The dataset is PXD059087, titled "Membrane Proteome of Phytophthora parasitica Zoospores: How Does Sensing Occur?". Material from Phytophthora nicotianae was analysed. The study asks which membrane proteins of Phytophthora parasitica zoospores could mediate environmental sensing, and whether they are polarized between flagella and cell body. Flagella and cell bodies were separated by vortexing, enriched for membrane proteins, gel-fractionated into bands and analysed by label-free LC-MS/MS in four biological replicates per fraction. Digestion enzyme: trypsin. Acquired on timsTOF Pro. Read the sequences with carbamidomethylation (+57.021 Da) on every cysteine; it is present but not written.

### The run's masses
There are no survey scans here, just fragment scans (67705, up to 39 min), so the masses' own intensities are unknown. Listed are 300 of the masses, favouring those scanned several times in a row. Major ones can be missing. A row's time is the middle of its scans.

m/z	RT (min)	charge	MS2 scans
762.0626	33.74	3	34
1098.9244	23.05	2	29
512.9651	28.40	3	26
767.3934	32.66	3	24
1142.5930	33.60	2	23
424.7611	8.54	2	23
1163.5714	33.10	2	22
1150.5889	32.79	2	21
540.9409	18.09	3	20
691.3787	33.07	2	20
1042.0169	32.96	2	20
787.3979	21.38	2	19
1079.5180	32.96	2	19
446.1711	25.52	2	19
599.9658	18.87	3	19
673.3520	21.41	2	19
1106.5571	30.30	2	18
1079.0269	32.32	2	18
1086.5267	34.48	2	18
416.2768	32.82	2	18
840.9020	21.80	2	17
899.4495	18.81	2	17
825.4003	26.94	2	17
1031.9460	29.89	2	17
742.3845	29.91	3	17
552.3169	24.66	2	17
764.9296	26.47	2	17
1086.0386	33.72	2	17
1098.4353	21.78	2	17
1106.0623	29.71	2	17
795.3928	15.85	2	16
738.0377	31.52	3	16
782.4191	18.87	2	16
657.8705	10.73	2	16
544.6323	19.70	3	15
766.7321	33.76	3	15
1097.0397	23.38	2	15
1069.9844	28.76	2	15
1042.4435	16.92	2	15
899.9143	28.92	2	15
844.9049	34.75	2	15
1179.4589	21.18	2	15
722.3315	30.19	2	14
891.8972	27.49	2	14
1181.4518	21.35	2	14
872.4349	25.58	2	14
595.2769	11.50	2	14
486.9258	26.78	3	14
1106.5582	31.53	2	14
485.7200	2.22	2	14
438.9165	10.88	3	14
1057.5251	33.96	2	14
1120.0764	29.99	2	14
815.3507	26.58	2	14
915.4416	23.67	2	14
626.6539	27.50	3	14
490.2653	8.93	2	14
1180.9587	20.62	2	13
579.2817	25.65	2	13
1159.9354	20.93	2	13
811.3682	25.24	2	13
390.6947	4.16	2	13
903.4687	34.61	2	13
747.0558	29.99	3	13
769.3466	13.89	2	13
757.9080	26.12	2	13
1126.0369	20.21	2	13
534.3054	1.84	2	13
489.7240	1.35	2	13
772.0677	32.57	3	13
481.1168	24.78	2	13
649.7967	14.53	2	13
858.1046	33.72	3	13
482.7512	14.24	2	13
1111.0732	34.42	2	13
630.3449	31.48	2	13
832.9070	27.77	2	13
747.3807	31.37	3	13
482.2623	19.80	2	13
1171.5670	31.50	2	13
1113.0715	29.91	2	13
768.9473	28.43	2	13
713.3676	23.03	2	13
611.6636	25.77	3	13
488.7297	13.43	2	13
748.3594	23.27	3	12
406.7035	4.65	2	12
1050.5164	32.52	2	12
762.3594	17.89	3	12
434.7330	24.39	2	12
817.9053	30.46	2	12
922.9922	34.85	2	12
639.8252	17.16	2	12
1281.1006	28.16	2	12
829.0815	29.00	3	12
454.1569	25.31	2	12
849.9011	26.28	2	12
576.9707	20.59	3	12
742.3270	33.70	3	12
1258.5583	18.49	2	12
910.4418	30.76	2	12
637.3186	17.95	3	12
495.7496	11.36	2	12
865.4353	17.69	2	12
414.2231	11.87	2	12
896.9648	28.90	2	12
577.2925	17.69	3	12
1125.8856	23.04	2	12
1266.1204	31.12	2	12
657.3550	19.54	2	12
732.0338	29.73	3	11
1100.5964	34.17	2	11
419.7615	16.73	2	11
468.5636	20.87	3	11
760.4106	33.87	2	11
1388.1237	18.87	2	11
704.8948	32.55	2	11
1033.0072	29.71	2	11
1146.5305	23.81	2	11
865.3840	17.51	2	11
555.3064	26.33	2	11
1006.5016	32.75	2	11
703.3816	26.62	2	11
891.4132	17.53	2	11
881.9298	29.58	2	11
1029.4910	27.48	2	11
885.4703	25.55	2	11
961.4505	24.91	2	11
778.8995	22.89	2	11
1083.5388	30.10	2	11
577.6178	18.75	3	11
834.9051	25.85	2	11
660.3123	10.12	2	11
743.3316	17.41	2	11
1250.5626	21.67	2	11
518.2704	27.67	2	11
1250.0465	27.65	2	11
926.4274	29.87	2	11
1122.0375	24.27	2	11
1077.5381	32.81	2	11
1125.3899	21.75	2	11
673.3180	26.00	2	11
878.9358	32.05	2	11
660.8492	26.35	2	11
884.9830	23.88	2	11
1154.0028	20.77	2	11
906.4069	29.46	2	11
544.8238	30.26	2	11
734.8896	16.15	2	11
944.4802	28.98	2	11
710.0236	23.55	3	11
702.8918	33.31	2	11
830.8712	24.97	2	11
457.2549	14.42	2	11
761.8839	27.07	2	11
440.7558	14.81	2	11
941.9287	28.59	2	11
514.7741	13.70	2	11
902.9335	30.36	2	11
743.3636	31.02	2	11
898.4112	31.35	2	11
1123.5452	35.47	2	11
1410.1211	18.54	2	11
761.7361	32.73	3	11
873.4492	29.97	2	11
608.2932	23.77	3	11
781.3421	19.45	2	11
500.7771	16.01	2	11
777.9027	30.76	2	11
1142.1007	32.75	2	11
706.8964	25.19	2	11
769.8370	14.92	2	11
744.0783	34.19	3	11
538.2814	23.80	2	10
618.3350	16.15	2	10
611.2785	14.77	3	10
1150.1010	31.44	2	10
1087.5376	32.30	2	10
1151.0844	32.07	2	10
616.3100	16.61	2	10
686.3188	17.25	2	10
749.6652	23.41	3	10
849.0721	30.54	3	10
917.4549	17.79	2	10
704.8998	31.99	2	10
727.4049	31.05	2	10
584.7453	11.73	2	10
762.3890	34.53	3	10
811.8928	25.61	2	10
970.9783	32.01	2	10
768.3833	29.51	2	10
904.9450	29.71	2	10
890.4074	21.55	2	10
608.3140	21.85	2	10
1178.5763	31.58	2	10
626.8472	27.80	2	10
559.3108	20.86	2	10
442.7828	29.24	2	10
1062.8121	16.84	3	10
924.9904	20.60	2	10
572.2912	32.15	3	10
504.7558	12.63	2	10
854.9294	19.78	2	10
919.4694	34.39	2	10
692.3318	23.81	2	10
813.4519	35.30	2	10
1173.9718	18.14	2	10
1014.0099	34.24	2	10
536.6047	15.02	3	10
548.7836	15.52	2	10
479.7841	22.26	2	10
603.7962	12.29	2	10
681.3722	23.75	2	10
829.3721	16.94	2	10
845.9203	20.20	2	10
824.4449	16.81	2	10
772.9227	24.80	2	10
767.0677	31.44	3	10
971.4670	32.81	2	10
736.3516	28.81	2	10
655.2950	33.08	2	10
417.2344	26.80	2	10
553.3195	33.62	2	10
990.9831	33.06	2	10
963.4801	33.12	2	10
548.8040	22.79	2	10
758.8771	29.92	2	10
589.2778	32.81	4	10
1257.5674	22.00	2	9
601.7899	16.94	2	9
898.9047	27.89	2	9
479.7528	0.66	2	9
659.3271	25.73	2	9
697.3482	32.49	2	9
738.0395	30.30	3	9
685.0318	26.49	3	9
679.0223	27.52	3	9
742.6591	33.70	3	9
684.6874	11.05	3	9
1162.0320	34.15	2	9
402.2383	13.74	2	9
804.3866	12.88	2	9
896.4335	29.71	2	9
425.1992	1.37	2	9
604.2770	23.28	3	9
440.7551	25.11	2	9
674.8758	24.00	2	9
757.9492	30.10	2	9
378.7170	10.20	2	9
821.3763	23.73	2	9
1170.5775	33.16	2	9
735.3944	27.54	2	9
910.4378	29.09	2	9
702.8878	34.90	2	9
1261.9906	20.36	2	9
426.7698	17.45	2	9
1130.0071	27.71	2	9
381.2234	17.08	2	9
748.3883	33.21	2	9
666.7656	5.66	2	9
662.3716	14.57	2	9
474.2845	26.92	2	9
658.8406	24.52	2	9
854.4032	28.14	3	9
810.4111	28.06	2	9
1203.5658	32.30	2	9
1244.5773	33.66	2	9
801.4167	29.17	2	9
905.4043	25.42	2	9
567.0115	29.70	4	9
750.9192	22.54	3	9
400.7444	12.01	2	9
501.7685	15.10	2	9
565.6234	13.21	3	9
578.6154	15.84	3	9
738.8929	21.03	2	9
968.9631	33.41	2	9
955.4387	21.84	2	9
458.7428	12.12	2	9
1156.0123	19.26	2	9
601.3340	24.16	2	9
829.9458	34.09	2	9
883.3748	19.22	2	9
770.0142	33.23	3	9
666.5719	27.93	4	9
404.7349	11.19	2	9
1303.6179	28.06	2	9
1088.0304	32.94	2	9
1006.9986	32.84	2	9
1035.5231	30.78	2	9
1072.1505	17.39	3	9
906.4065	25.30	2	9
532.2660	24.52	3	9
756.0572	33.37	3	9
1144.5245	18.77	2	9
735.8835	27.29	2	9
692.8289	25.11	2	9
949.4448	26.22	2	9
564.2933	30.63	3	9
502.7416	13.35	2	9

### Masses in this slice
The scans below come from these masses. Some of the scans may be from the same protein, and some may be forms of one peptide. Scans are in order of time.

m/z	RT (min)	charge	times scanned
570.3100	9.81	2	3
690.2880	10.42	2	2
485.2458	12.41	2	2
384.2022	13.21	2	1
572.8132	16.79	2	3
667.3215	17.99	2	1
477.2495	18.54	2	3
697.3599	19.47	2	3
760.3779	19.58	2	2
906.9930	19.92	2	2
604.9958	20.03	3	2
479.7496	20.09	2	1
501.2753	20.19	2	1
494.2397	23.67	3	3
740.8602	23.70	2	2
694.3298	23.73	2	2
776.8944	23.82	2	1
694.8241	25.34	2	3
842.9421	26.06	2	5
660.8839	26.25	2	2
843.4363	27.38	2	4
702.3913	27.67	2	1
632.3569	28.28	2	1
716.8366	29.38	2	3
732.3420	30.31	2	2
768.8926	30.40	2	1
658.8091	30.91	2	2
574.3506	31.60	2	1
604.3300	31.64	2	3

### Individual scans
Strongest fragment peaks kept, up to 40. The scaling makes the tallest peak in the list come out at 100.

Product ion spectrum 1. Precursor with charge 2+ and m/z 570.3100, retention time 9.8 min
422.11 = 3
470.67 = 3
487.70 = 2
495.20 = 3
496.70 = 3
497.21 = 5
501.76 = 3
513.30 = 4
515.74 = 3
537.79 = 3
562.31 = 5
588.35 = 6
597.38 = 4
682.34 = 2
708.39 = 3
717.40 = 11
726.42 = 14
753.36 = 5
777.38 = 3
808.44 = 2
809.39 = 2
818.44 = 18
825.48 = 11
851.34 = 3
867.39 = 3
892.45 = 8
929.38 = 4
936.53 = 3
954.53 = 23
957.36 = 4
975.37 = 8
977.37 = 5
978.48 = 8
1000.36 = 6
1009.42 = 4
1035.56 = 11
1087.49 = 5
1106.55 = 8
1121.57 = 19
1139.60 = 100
Assignment: NAEVEHLVTK
Reliability: high
Lower-ranked matches: none in contention
Source protein: Cation-transporting P-type ATPase N-terminal domain-containing protein (L916_05273, W2JFA5)
Peak labels: y5 (597.38); y6-H2O (708.39); y6 (726.42); y7 (825.48); b8 (892.45); y8-H2O (936.53); y8 (954.53); p (1139.60)

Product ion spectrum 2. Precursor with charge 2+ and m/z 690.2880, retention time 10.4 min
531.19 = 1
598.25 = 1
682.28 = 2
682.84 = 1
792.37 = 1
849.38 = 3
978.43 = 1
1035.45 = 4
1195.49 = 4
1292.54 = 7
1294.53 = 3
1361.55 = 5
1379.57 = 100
Assignment: SPCGEGTNTWDR
Reliability: high
Lower-ranked matches: none in contention
Source protein: 40S ribosomal protein S20 (L916_17056, W2I6S0)
Peak labels: b5 (531.19); y10^2 (598.25); y6 (792.37); y7 (849.38); y8 (978.43); y9 (1035.45); y10 (1195.49); y11 (1292.54); p (1379.57)

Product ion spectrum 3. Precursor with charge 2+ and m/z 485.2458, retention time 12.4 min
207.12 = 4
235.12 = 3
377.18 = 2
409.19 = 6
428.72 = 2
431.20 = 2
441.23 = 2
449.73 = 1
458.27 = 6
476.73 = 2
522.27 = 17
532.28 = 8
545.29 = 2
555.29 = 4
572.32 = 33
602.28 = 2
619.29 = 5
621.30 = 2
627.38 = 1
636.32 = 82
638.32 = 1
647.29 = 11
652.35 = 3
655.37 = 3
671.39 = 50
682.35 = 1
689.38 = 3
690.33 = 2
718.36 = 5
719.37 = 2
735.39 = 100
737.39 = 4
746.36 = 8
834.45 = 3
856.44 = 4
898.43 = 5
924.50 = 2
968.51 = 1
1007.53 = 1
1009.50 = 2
Assignment: AYVNIM(+15.99)SR
Reliability: high
Lower-ranked matches: none in contention
Source protein: Cation-transporting P-type ATPase N-terminal domain-containing protein (L916_05273, W2JFA5)
Peak labels: int YVN (377.18); y3 (409.19); b4-NH3 (431.20); y7^2 (449.73); y4-CH4SO (458.27); p-NH3^2 (476.73); y4 (522.27); y5-CH4SO (572.32); y5-NH3 (619.29); y5 (636.32); y6-CH4SO (671.39); b6-H2O (690.33); y6-NH3 (718.36); y6 (735.39); y7-CH4SO (834.45)

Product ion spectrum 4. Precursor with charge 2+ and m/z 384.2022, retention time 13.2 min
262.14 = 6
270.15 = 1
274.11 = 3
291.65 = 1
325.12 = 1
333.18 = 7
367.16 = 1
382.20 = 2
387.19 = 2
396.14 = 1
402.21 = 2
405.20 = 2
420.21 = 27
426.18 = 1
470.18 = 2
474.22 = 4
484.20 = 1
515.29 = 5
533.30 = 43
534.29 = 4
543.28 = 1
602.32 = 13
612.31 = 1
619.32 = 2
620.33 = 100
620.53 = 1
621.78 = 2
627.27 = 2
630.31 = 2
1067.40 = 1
Assignment: FSLSADK
Reliability: high
Lower-ranked matches: none in contention
Source protein: Cation-transporting P-type ATPase N-terminal domain-containing protein (L916_05273, W2JFA5)
Peak labels: y2 (262.14); int SAD (274.11); y3 (333.18); int LSAD (387.19); y4 (420.21); y5 (533.30); y6-H2O (602.32); y6 (620.33)

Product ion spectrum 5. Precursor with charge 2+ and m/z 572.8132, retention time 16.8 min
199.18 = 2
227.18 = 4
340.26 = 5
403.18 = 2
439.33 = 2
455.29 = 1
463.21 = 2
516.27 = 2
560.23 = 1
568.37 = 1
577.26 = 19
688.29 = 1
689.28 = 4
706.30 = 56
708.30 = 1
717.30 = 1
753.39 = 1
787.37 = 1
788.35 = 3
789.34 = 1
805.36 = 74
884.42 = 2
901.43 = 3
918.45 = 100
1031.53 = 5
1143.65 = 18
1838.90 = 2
Assignment: LIIVENCQR
Reliability: high
Lower-ranked matches: none in contention
Source protein: Cation-transporting P-type ATPase N-terminal domain-containing protein (L916_05273, W2JFA5)
Peak labels: a2 (199.18); b2 (227.18); b3 (340.26); y6^2 (403.18); b4 (439.33); int IIVE (455.29); y3 (463.21); y8^2 (516.27); y4-NH3 (560.23); b5 (568.37); y4 (577.26); y5-H2O (688.29); y5 (706.30); y6-NH3 (788.35); y6 (805.36); y7-NH3 (901.43); y7 (918.45); y8 (1031.53)

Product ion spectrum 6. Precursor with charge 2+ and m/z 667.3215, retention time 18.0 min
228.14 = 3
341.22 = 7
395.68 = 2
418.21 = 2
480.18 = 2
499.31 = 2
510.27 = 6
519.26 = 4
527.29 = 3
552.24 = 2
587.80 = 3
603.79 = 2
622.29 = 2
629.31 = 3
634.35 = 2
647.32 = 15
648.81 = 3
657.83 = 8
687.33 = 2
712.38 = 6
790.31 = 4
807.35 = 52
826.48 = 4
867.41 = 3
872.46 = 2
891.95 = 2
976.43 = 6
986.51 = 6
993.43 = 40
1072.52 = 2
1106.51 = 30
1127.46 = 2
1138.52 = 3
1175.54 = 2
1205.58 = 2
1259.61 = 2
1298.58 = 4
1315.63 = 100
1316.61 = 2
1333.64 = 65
Assignment: QVLWCQTEGGR
Reliability: high
Lower-ranked matches: none in contention
Source protein: Cation-transporting P-type ATPase N-terminal domain-containing protein (L916_05273, W2JFA5)
Peak labels: b2 (228.14); b3 (341.22); y4 (418.21); b4-NH3 (510.27); y5 (519.26); y6 (647.32); b5 (687.33); y7 (807.35); y8 (993.43); y9 (1106.51); y10 (1205.58); p (1333.64)

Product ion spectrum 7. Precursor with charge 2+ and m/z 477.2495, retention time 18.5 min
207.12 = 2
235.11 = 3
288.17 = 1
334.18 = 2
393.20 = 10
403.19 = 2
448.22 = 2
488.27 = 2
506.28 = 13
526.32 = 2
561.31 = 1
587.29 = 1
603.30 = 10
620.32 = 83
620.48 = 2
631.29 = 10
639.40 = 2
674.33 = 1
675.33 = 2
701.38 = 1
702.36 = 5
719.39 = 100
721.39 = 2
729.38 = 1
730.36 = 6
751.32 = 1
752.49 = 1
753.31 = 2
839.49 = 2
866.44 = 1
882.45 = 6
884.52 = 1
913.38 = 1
Against scan 3, this peptide measures about 15.99 Da lighter. Moved by the same mass: that scan's y3 to 393.20, y4 to 506.28, y5 to 620.32, y6 to 719.39.
Assignment: AYVNIMSR
Reliability: high
Lower-ranked matches: none in contention
Source protein: Cation-transporting P-type ATPase N-terminal domain-containing protein (L916_05273, W2JFA5)
Peak labels: b3 (334.18); y3 (393.20); b4 (448.22); y4-H2O (488.27); y4 (506.28); b5 (561.31); y5-NH3 (603.30); y5 (620.32); b6-H2O (674.33); b6-NH3 (675.33); y6-H2O (701.38); y6-NH3 (702.36); y6 (719.39); y7 (882.45)

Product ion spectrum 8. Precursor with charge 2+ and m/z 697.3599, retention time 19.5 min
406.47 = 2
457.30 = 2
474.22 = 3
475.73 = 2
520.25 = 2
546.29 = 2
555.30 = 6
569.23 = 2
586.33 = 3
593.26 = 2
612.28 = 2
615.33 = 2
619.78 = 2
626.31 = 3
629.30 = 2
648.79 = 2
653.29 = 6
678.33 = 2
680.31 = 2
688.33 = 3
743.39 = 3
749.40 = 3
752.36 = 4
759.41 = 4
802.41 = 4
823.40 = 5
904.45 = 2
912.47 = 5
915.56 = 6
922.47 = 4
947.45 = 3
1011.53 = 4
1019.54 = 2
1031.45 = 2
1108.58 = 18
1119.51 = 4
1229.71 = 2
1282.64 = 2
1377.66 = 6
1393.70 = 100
Assignment: DGLPVYYERPGK
Reliability: fairly high
Lower-ranked matches: none in contention
Source protein: L-threonine dehydratase biosynthetic IlvA (AM587_10014587, A0A0W8C751)
Peak labels: y4 (457.30); y5 (586.33); y6 (749.40); y7 (912.47); y8 (1011.53); y9 (1108.58)

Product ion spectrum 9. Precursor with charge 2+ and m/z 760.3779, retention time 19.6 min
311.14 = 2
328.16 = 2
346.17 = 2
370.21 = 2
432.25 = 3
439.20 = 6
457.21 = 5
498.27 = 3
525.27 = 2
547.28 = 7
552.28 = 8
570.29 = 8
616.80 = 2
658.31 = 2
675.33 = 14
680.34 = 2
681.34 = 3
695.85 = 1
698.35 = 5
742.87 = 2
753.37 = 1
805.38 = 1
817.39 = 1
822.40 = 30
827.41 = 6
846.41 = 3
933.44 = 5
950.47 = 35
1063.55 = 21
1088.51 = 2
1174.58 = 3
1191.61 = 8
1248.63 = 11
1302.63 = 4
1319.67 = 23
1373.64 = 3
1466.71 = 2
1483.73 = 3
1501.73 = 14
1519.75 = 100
Assignment: EAAGQLQFQDEGVK
Reliability: high
Lower-ranked matches: none in contention
Source protein: Signal peptidase complex subunit 3 (AM587_10010524, A0A0W8D333)
Peak labels: b4-H2O (311.14); int QLQ (370.21); y4 (432.25); b5-H2O (439.20); b5 (457.21); y5 (547.28); b6-H2O (552.28); b6 (570.29); y6-NH3 (658.31); y6 (675.33); b7-H2O (680.34); b7-NH3 (681.34); y13^2 (695.85); b7 (698.35); y7-NH3 (805.38); y7 (822.40); b8-H2O (827.41); y8-NH3 (933.44); y8 (950.47); y9 (1063.55); b10 (1088.51); y10-NH3 (1174.58); y10 (1191.61); y11 (1248.63); y12-NH3 (1302.63); y12 (1319.67); b13 (1373.64); p (1519.75)

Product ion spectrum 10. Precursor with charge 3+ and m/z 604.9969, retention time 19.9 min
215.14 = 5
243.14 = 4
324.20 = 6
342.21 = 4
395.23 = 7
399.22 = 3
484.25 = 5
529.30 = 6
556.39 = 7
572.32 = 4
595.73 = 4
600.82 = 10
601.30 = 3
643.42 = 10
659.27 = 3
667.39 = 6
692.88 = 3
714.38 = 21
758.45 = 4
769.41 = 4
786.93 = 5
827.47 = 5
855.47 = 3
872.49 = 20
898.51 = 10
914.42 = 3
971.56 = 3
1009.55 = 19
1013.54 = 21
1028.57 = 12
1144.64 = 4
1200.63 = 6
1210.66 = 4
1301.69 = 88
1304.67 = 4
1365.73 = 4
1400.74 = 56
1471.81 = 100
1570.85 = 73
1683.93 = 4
Assignment: EIVAVTGDGVNDSPALKK
Reliability: high
Lower-ranked matches: none in contention
Source protein: Cation-transporting P-type ATPase N-terminal domain-containing protein (L916_05273, W2JFA5)
Peak labels: a2 (215.14); b2 (243.14); b3-H2O (324.20); b3 (342.21); b4-H2O (395.23); y5 (556.39); y11^2 (572.32); y12^2 (600.82); y6 (643.42); y7 (758.45); y8-NH3 (855.47); y8 (872.49); y9 (971.56); y10 (1028.57); y12 (1200.63); y13 (1301.69); y14 (1400.74); y15 (1471.81); y16 (1570.85); y17 (1683.93)

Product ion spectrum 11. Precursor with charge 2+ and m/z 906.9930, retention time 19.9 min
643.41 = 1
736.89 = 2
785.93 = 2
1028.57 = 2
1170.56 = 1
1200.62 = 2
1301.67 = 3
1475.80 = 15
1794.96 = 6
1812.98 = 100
The same neutral mass as scan 10, at another charge and at about the same time. The peaks in common include scan 10's y6, y10, y12 and y13.
Assignment: EIVAVTGDGVNDSPALKK
Reliability: fairly high
Lower-ranked matches: none in contention
Source protein: Cation-transporting P-type ATPase N-terminal domain-containing protein (L916_05273, W2JFA5)
Peak labels: y6 (643.41); y16^2 (785.93); y10 (1028.57); b12 (1170.56); y12 (1200.62); y13 (1301.67)

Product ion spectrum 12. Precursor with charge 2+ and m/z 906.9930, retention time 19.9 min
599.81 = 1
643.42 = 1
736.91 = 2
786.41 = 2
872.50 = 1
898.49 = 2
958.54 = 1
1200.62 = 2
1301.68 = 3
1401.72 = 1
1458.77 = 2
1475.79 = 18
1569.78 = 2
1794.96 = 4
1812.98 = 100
Same precursor as scan 11 and at about the same time. The peaks in common include that scan's y6, y12 and y13.
Assignment: EIVAVTGDGVNDSPALKK
Reliability: low
Lower-ranked matches: none in contention
Source protein: Cation-transporting P-type ATPase N-terminal domain-containing protein (L916_05273, W2JFA5), if the peptide is right
Peak labels: y6 (643.42); y8 (872.50); p-NH3^2 (898.49); y12 (1200.62); y13 (1301.68); p (1812.98)

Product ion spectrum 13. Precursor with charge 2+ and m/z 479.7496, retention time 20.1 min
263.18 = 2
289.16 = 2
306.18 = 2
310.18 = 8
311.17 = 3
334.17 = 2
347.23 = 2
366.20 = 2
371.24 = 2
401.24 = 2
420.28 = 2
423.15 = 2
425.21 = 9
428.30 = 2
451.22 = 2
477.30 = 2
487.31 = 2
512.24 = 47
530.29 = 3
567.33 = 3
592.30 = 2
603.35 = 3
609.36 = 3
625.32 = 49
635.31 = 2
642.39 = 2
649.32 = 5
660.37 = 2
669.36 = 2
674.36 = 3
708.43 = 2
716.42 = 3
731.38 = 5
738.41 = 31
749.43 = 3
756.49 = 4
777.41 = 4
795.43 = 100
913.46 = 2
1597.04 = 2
Assignment: YGLISDYK
Reliability: high
Lower-ranked matches: none in contention
Source protein: Ankyrin-2 (AM587_10009679, A0A0W8D0X3)
Peak labels: a3 (306.18); b3 (334.17); y3 (425.21); y4 (512.24); y5 (625.32); b6 (649.32); y6 (738.41); y7-H2O (777.41); y7 (795.43)

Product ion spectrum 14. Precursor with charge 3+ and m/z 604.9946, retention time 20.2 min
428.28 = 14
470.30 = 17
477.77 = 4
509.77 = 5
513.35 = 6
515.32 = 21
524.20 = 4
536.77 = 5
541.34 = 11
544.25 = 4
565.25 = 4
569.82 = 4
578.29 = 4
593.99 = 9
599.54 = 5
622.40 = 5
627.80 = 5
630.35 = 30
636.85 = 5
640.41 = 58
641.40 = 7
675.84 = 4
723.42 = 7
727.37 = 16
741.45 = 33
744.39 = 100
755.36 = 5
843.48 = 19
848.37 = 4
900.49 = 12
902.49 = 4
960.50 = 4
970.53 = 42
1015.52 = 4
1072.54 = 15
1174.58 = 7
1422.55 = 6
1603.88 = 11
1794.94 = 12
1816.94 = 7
Assignment: KEIVAVTGDGVNDSPALK
Reliability: high
Lower-ranked matches: none in contention
Source protein: Cation-transporting P-type ATPase N-terminal domain-containing protein (L916_05273, W2JFA5)
Peak labels: y4 (428.28); b4 (470.30); y5 (515.32); y11^2 (536.77); b5 (541.34); y12-H2O^2 (578.29); b6-H2O (622.40); y6 (630.35); b6 (640.41); y7-NH3 (727.37); b7 (741.45); y7 (744.39); y9 (900.49); b10 (970.53); y10 (1015.52); y11 (1072.54)

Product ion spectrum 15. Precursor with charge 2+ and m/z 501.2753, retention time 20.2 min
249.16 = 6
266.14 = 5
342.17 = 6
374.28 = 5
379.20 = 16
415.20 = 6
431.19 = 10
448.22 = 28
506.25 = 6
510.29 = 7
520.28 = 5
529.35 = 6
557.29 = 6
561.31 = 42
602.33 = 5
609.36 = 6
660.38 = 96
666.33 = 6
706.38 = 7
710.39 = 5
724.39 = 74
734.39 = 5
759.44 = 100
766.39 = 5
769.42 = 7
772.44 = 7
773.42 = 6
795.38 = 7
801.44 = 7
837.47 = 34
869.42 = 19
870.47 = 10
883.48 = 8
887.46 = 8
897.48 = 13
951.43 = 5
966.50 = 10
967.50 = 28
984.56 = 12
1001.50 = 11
Assignment: NQVVIWDK
Reliability: medium
Lower-ranked matches: none in contention
Source protein: Signal peptidase complex subunit 3 (AM587_10010524, A0A0W8D333), if the peptide is right
Peak labels: b3 (342.17); int IWD (415.20); y3-NH3 (431.19); y3 (448.22); y4 (561.31); y5 (660.38); y6 (759.44); y7-NH3 (870.47)
Likely interfering peptide: YIDVYVTK (2+, m/z 500.77): y4 (510.29); y5 (609.36); y6 (724.39); y7 (837.47)

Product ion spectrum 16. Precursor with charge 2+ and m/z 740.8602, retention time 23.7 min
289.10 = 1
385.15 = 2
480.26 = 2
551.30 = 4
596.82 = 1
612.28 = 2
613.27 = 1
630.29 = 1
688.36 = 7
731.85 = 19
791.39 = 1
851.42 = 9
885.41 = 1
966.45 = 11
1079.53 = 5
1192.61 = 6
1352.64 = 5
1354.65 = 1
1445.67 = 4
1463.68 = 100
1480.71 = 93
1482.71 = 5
Assignment: QCLLDYHAGFTR
Reliability: high
Lower-ranked matches: none in contention
Source protein: Cation-transporting P-type ATPase N-terminal domain-containing protein (L916_05273, W2JFA5)
Peak labels: b2 (289.10); b3-NH3 (385.15); y4 (480.26); y5 (551.30); y10^2 (596.82); b5-H2O (612.28); b5-NH3 (613.27); b5 (630.29); y6 (688.36); p-H2O^2 (731.85); y7 (851.42); y8 (966.45); y9 (1079.53); y10 (1192.61); y11 (1352.64); p (1480.71)

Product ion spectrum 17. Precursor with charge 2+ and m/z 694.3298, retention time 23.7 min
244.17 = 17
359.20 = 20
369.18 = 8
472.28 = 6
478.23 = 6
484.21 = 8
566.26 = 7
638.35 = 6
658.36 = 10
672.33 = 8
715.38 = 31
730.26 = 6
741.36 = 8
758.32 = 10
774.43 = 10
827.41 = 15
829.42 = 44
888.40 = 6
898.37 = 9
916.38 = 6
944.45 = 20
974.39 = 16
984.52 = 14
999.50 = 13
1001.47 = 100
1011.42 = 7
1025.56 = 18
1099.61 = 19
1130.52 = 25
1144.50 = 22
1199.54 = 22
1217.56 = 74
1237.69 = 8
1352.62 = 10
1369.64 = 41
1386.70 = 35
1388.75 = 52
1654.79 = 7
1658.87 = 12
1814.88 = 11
Assignment: GLSEGDNGWIDPK
Reliability: high
Lower-ranked matches: none in contention
Source protein: Cation-transporting P-type ATPase N-terminal domain-containing protein (L916_05273, W2JFA5)
Peak labels: y2 (244.17); y3 (359.20); b4-H2O (369.18); y4 (472.28); y5 (658.36); y6 (715.38); y7 (829.42); b9-H2O (898.37); b9 (916.38); y8 (944.45); y9 (1001.47); y10 (1130.52); b11 (1144.50); y11-H2O (1199.54); y11 (1217.56)

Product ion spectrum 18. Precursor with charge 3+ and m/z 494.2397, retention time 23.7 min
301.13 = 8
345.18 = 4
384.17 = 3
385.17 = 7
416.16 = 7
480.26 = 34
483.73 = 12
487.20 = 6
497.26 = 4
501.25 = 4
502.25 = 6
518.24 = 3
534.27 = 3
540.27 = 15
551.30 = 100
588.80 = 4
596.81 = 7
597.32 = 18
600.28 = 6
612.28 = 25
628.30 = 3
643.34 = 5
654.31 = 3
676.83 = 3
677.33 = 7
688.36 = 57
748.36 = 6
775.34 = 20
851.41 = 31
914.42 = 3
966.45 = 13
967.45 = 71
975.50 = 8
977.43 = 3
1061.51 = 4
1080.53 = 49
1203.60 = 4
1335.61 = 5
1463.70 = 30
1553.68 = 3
The same neutral mass as scan 16, at another charge and at about the same time. Shared peaks include that scan's y4, y5, y6, y7, y8 and y10^2.
Assignment: QCLLDYHAGFTR
Reliability: high
Lower-ranked matches: none in contention
Source protein: Cation-transporting P-type ATPase N-terminal domain-containing protein (L916_05273, W2JFA5)
Peak labels: int YH (301.13); b3-H2O (384.17); int DYH (416.16); y4 (480.26); y8^2 (483.73); int DYHA (487.20); b4-H2O (497.26); y5-NH3 (534.27); y9^2 (540.27); y5 (551.30); y10^2 (596.81); b5-H2O (612.28); y11^2 (676.83); y6 (688.36); b6-H2O (775.34); y7 (851.41); y8 (966.45); y9-H2O (1061.51); y11-NH3 (1335.61)

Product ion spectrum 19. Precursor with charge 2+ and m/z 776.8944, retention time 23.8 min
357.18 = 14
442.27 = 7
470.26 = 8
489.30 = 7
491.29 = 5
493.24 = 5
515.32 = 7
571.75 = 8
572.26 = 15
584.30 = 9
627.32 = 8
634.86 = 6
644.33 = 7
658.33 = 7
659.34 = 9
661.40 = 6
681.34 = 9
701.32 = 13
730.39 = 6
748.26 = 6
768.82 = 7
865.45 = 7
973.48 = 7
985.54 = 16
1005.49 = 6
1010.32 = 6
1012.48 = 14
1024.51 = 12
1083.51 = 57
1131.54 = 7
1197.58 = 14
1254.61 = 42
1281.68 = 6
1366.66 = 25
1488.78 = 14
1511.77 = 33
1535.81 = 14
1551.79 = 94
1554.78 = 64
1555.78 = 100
Assignment: ADIGIAM(+15.99)GIM(+15.99)GSAVSK
Reliability: fairly high
Lower-ranked matches: none in contention
Source protein: Cation-transporting P-type ATPase N-terminal domain-containing protein (L916_05273, W2JFA5)
Peak labels: b4 (357.18); a5 (442.27); b5 (470.26); y5 (491.29); y13^2 (627.32); y9 (865.45); y10 (1012.48); y11 (1083.51)

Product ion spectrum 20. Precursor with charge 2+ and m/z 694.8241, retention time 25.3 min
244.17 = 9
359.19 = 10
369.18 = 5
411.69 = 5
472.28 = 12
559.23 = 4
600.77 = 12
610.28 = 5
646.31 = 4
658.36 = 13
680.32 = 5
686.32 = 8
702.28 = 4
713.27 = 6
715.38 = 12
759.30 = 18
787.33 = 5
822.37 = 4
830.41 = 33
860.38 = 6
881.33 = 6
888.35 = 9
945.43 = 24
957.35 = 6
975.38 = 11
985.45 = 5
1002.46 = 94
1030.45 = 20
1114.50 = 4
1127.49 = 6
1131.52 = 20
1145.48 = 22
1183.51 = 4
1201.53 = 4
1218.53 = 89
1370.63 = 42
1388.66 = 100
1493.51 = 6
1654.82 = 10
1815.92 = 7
Relative to scan 17, the neutral mass is about 0.99 Da heavier. Recurring here: that scan's y2, y3, y4, y5 and y6. Moved by the same mass: scan 17's b11 to 1145.48, y7 to 830.41, y8 to 945.43, y9 to 1002.46, y11 to 1218.53.
Assignment: GLSEGDN(+0.98)GWIDPK
Reliability: high
Lower-ranked matches: none in contention
Source protein: Cation-transporting P-type ATPase N-terminal domain-containing protein (L916_05273, W2JFA5)
Peak labels: y2 (244.17); y3 (359.19); b4-H2O (369.18); y4 (472.28); b6 (559.23); y11-H2O^2 (600.77); y5 (658.36); b8-H2O (713.27); y6 (715.38); y7 (830.41); y8 (945.43); y9 (1002.46); b10 (1030.45); b11 (1145.48); y11 (1218.53)

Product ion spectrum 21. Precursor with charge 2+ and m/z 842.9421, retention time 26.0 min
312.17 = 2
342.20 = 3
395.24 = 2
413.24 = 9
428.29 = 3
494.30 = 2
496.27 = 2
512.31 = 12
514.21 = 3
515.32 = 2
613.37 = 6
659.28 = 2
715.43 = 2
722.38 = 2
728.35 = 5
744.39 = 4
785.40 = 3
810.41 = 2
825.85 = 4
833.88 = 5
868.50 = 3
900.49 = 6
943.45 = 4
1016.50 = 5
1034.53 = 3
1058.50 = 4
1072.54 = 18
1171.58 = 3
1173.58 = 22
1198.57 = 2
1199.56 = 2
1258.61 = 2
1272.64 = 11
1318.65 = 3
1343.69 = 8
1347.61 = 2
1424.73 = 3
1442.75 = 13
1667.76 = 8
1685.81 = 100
Relative to scan 14, the neutral mass is about 128.09 Da lighter. Recurring here: scan 14's y4, y5, y7, y9 and y11. Shifted by that mass: scan 14's b4 to 342.20 (b3 here), b5 to 413.24 (b4 here), b6 to 512.31 (b5 here), b7 to 613.37 (b6 here).
Assignment: EIVAVTGDGVNDSPALK
Reliability: high
Lower-ranked matches: none in contention
Source protein: Cation-transporting P-type ATPase N-terminal domain-containing protein (L916_05273, W2JFA5)
Peak labels: b3 (342.20); b4-H2O (395.24); b4 (413.24); y4 (428.29); b5-H2O (494.30); b5 (512.31); y5 (515.32); b6 (613.37); y7 (744.39); b8 (785.40); y9 (900.49); y11 (1072.54); y12 (1173.58); y13 (1272.64); y14 (1343.69); y15-H2O (1424.73); y15 (1442.75)

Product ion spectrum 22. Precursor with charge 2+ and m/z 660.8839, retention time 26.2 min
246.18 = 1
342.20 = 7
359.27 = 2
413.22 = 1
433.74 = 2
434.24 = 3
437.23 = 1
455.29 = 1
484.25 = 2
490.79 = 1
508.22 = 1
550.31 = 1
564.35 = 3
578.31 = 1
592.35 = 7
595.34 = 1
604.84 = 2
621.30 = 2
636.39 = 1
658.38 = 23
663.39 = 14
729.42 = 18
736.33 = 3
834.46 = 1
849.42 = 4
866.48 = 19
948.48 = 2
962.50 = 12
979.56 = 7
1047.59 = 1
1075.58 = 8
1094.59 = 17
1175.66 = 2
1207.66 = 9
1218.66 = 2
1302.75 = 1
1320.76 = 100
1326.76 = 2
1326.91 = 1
Assignment: IIDLHAPSDIVK
Reliability: high
Lower-ranked matches: none in contention
Source protein: 40S ribosomal protein S20 (L916_17056, W2I6S0)
Peak labels: y2 (246.18); b3 (342.20); y3 (359.27); y8^2 (433.74); b4 (455.29); a5 (564.35); b5 (592.35); y6 (658.38); b6 (663.39); y7 (729.42); y8 (866.48); b9 (962.50); y9 (979.56); a10 (1047.59); b10 (1075.58); y10 (1094.59); y11 (1207.66); p (1320.76)

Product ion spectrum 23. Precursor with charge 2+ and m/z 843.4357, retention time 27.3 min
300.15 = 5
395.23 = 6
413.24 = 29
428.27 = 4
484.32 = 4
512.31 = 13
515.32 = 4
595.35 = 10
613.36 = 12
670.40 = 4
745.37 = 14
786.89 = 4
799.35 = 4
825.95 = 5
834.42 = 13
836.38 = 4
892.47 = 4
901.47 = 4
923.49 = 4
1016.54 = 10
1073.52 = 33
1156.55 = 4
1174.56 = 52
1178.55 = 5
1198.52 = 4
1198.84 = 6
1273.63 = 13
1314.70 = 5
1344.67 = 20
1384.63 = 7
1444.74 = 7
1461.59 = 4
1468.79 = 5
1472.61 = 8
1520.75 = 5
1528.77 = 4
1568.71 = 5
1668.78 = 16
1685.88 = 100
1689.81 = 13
Compared with scan 21, the neutral mass is about 0.99 Da heavier. Shared peaks include scan 21's b4, b5, b6 and y5. Moved by the same mass: scan 21's y7 to 745.37, y9 to 901.47, y11 to 1073.52, y12 to 1174.56, y13 to 1273.63.
Assignment: EIVAVTGDGVN(+0.98)DSPALK
Reliability: fairly high
Lower-ranked matches: none in contention
Source protein: Cation-transporting P-type ATPase N-terminal domain-containing protein (L916_05273, W2JFA5)
Peak labels: b4-H2O (395.23); b4 (413.24); b5 (512.31); y5 (515.32); b6-H2O (595.35); b6 (613.36); y7 (745.37); p-H2O^2 (834.42); y9 (901.47); b10-H2O (923.49); y11 (1073.52); y12-H2O (1156.55); y12 (1174.56); y13 (1273.63); y14 (1344.67)

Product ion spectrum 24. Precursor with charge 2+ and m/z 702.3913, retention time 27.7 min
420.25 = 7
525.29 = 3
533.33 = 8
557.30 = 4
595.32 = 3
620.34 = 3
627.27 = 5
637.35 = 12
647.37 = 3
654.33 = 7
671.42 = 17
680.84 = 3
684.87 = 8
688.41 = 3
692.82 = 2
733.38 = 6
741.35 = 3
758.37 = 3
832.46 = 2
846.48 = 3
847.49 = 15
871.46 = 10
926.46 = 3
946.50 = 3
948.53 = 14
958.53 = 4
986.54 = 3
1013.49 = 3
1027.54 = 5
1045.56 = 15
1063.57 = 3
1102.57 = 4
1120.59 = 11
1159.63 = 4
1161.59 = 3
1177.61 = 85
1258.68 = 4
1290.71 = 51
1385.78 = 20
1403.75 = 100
Assignment: LLGGDTNSLLTTAK
Reliability: high
Lower-ranked matches: none in contention
Source protein: L-threonine dehydratase biosynthetic IlvA (AM587_10014587, A0A0W8C751)
Peak labels: y4 (420.25); y5 (533.33); b6 (557.30); y13-NH3^2 (637.35); b7-NH3 (654.33); b8-NH3 (741.35); b8 (758.37); y8 (847.49); b9 (871.46); y9 (948.53); y10-H2O (1045.56); y10 (1063.57); y11-H2O (1102.57); y11 (1120.59); y12 (1177.61); y13 (1290.71)

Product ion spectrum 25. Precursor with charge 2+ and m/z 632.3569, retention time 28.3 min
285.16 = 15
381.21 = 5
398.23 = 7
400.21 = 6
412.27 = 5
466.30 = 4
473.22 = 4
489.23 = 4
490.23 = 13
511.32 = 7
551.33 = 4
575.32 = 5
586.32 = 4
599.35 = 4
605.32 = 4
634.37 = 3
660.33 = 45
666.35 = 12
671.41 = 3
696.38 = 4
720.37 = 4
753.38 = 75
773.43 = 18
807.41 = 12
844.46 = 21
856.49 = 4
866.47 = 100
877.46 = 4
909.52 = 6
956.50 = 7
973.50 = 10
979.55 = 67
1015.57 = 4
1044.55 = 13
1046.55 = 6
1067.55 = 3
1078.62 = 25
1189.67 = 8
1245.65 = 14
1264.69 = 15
Assignment: GQVLLSDIGYAK
Reliability: high
Lower-ranked matches: none in contention
Source protein: L-threonine dehydratase biosynthetic IlvA (AM587_10014587, A0A0W8C751)
Peak labels: b3 (285.16); y3 (381.21); b4 (398.23); b5 (511.32); y5 (551.33); y6 (666.35); y7 (753.38); y8 (866.47); y9 (979.55); b10 (1046.55); y10 (1078.62); y11-NH3 (1189.67)

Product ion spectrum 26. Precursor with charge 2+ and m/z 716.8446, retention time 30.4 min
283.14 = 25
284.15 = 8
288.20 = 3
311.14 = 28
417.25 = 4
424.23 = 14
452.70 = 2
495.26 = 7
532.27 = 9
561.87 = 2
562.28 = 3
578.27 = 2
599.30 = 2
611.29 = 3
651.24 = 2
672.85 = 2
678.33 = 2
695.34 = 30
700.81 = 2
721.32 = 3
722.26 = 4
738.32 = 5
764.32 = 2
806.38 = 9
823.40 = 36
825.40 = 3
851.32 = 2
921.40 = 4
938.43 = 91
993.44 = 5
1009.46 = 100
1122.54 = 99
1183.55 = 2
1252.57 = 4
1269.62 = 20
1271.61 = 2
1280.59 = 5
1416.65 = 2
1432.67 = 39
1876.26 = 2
Assignment: YFLADQYDELR
Reliability: high
Lower-ranked matches: none in contention
Source protein: Signal peptidase complex subunit 3 (AM587_10010524, A0A0W8D333)
Peak labels: a2 (283.14); y2 (288.20); b2 (311.14); y3 (417.25); b3 (424.23); b4 (495.26); y4 (532.27); y5 (695.34); b6-NH3 (721.32); y6-NH3 (806.38); y6 (823.40); y7-NH3 (921.40); y7 (938.43); y8 (1009.46); y9 (1122.54); y10 (1269.62)

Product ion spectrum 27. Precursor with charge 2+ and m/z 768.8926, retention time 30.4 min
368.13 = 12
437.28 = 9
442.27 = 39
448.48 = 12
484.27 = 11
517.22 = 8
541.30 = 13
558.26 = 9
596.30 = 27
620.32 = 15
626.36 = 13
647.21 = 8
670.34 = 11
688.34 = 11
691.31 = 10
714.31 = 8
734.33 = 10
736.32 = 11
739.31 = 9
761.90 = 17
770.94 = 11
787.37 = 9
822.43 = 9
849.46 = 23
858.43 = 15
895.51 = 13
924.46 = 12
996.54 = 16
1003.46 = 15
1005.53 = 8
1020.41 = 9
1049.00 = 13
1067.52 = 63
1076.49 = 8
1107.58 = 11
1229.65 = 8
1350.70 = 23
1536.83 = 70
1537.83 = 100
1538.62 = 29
Assignment: ADIGIAM(+15.99)GIMGSAVSK
Reliability: fairly high
Lower-ranked matches: none in contention
Source protein: Cation-transporting P-type ATPase N-terminal domain-containing protein (L916_05273, W2JFA5)
Peak labels: b6 (541.30); b7 (688.34); y9 (849.46); b9 (858.43); y11 (1067.52); y14 (1350.70)

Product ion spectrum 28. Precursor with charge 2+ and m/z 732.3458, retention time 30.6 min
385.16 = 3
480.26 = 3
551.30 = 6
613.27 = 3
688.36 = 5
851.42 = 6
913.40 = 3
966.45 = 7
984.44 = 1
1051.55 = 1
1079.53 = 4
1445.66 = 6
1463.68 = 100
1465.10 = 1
Relative to scan 18, this peptide measures about 17.02 Da lighter. Recurring here: scan 18's y4, y5, y6, y7 and y8.
Assignment: (-17.03)-QCLLDYHAGFTR
Reliability: high
Lower-ranked matches: none in contention
Source protein: Cation-transporting P-type ATPase N-terminal domain-containing protein (L916_05273, W2JFA5)
Peak labels: b3 (385.16); y4 (480.26); y5 (551.30); b5 (613.27); y6 (688.36); y7 (851.42); b7 (913.40); y8 (966.45); b8 (984.44); y9 (1079.53); p (1463.68)

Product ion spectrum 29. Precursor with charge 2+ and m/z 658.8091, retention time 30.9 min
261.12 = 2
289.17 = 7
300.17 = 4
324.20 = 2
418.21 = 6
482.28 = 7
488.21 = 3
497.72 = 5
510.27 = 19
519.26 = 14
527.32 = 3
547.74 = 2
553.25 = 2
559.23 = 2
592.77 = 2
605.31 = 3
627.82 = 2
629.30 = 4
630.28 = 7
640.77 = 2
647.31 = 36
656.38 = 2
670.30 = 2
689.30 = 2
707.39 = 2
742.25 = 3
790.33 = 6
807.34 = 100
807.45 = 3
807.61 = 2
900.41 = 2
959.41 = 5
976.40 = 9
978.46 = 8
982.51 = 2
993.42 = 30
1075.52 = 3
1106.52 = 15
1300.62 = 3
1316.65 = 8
Against scan 6, the neutral mass is about 17.02 Da lighter. Shared peaks include that scan's y4, y5, y6, y7, y8 and y9. Shifted by that mass: that scan's b3 to 324.20, b5 to 670.30.
Assignment: (-17.03)-QVLWCQTEGGR
Reliability: high
Lower-ranked matches: none in contention
Source protein: Cation-transporting P-type ATPase N-terminal domain-containing protein (L916_05273, W2JFA5)
Peak labels: y3 (289.17); b3 (324.20); y4 (418.21); a4 (482.28); y8-H2O^2 (488.21); b4 (510.27); y5 (519.26); y6-H2O (629.30); y6-NH3 (630.28); y6 (647.31); b5 (670.30); y7-NH3 (790.33); y7 (807.34); y8-NH3 (976.40); y8 (993.42); y9 (1106.52)

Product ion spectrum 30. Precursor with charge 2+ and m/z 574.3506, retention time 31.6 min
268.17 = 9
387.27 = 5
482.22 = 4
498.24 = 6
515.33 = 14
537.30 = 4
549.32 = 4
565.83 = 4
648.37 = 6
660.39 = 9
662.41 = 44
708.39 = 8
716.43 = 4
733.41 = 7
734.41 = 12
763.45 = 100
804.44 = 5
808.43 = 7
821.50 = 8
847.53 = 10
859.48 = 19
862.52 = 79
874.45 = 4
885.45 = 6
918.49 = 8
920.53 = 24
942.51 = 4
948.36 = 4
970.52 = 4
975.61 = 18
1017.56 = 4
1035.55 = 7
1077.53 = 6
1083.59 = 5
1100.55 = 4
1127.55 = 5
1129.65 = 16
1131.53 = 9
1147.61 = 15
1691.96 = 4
Assignment: ATIVTFQVLR
Reliability: high
Lower-ranked matches: none in contention
Source protein: Ankyrin-2 (AM587_10009679, A0A0W8D0X3)
Peak labels: b3-H2O (268.17); y3 (387.27); y4 (515.33); p-NH3^2 (565.83); y5 (662.41); y6 (763.45); y7 (862.52); y8 (975.61)

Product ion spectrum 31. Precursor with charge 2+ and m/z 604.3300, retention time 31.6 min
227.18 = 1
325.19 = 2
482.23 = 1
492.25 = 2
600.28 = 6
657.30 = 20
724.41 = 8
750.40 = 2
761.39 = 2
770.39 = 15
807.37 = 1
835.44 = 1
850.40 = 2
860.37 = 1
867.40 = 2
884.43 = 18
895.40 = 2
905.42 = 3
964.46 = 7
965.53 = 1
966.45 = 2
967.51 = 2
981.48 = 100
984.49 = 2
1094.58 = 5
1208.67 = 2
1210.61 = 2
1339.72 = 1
Assignment: ILPNLGFYDR
Reliability: high
Lower-ranked matches: none in contention
Source protein: Cation-transporting P-type ATPase N-terminal domain-containing protein (L916_05273, W2JFA5)
Peak labels: b2 (227.18); int LPN (325.19); y8-H2O^2 (482.23); y4 (600.28); y5 (657.30); y6 (770.39); y7-NH3 (867.40); y7 (884.43); y8-NH3 (964.46); y8 (981.48)

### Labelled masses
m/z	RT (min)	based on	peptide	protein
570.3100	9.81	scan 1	NAEVEHLVTK	Cation-transporting P-type ATPase N-terminal domain-containing protein (W2JFA5)
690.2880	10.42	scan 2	SPCGEGTNTWDR	40S ribosomal protein S20 (W2I6S0)
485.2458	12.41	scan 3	AYVNIM(+15.99)SR	Cation-transporting P-type ATPase N-terminal domain-containing protein (W2JFA5)
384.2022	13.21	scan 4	FSLSADK	Cation-transporting P-type ATPase N-terminal domain-containing protein (W2JFA5)
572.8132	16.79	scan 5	LIIVENCQR	Cation-transporting P-type ATPase N-terminal domain-containing protein (W2JFA5)
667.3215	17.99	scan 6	QVLWCQTEGGR	Cation-transporting P-type ATPase N-terminal domain-containing protein (W2JFA5)
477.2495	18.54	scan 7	AYVNIMSR	Cation-transporting P-type ATPase N-terminal domain-containing protein (W2JFA5)
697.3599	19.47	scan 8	DGLPVYYERPGK	L-threonine dehydratase biosynthetic IlvA (A0A0W8C751)
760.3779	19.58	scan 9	EAAGQLQFQDEGVK	Signal peptidase complex subunit 3 (A0A0W8D333)
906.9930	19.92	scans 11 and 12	EIVAVTGDGVNDSPALKK	Cation-transporting P-type ATPase N-terminal domain-containing protein (W2JFA5)
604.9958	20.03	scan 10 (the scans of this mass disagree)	EIVAVTGDGVNDSPALKK	Cation-transporting P-type ATPase N-terminal domain-containing protein (W2JFA5)
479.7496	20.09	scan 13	YGLISDYK	Ankyrin-2 (A0A0W8D0X3)
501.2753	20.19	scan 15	NQVVIWDK (uncertain)	Signal peptidase complex subunit 3 (A0A0W8D333), if the peptide is right
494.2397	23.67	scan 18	QCLLDYHAGFTR	Cation-transporting P-type ATPase N-terminal domain-containing protein (W2JFA5)
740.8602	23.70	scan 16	QCLLDYHAGFTR	Cation-transporting P-type ATPase N-terminal domain-containing protein (W2JFA5)
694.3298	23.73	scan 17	GLSEGDNGWIDPK	Cation-transporting P-type ATPase N-terminal domain-containing protein (W2JFA5)
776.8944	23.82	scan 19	ADIGIAM(+15.99)GIM(+15.99)GSAVSK	Cation-transporting P-type ATPase N-terminal domain-containing protein (W2JFA5)
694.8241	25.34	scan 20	GLSEGDN(+0.98)GWIDPK	Cation-transporting P-type ATPase N-terminal domain-containing protein (W2JFA5)
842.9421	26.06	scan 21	EIVAVTGDGVNDSPALK	Cation-transporting P-type ATPase N-terminal domain-containing protein (W2JFA5)
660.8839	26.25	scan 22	IIDLHAPSDIVK	40S ribosomal protein S20 (W2I6S0)
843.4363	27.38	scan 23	EIVAVTGDGVN(+0.98)DSPALK	Cation-transporting P-type ATPase N-terminal domain-containing protein (W2JFA5)
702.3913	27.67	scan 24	LLGGDTNSLLTTAK	L-threonine dehydratase biosynthetic IlvA (A0A0W8C751)
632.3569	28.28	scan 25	GQVLLSDIGYAK	L-threonine dehydratase biosynthetic IlvA (A0A0W8C751)
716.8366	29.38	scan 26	YFLADQYDELR	Signal peptidase complex subunit 3 (A0A0W8D333)
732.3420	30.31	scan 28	(-17.03)-QCLLDYHAGFTR	Cation-transporting P-type ATPase N-terminal domain-containing protein (W2JFA5)
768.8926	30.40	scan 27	ADIGIAM(+15.99)GIMGSAVSK	Cation-transporting P-type ATPase N-terminal domain-containing protein (W2JFA5)
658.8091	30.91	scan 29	(-17.03)-QVLWCQTEGGR	Cation-transporting P-type ATPase N-terminal domain-containing protein (W2JFA5)
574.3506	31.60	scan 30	ATIVTFQVLR	Ankyrin-2 (A0A0W8D0X3)
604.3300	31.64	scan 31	ILPNLGFYDR	Cation-transporting P-type ATPase N-terminal domain-containing protein (W2JFA5)

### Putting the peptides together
- Scans 1, 3, 4, 5, 6, 7, 10, 11, 14, 16, 17, 18, 19, 20, 21, 23, 27, 28, 29 and 31: 12 peptides of Cation-transporting P-type ATPase N-terminal domain-containing protein (L916_05273, W2JFA5). These scans cover residues 701-713, 754-762, 764-798, 893-902, 937-946, 950-960, 1159-1165, 1189-1200 and 1207-1214 of its 1343 residues. Scan 12 may belong here too.
- Scans 2 and 22: 2 peptides of 40S ribosomal protein S20 (L916_17056, W2I6S0). These scans cover residues 119-130 and 139-150 of its 171 residues.
- Scans 8, 24 and 25: 3 peptides of L-threonine dehydratase biosynthetic IlvA (AM587_10014587, A0A0W8C751). These scans cover residues 100-111, 263-276 and 522-533 of its 1170 residues.
- Scans 9 and 26: 2 peptides of Signal peptidase complex subunit 3 (AM587_10010524, A0A0W8D333). These scans cover residues 357-381 of its 428 residues. Scan 15 may belong here too.
- Scans 13 and 30: 2 peptides of Ankyrin-2 (AM587_10009679, A0A0W8D0X3). These scans cover residues 64-73 and 602-609 of its 696 residues.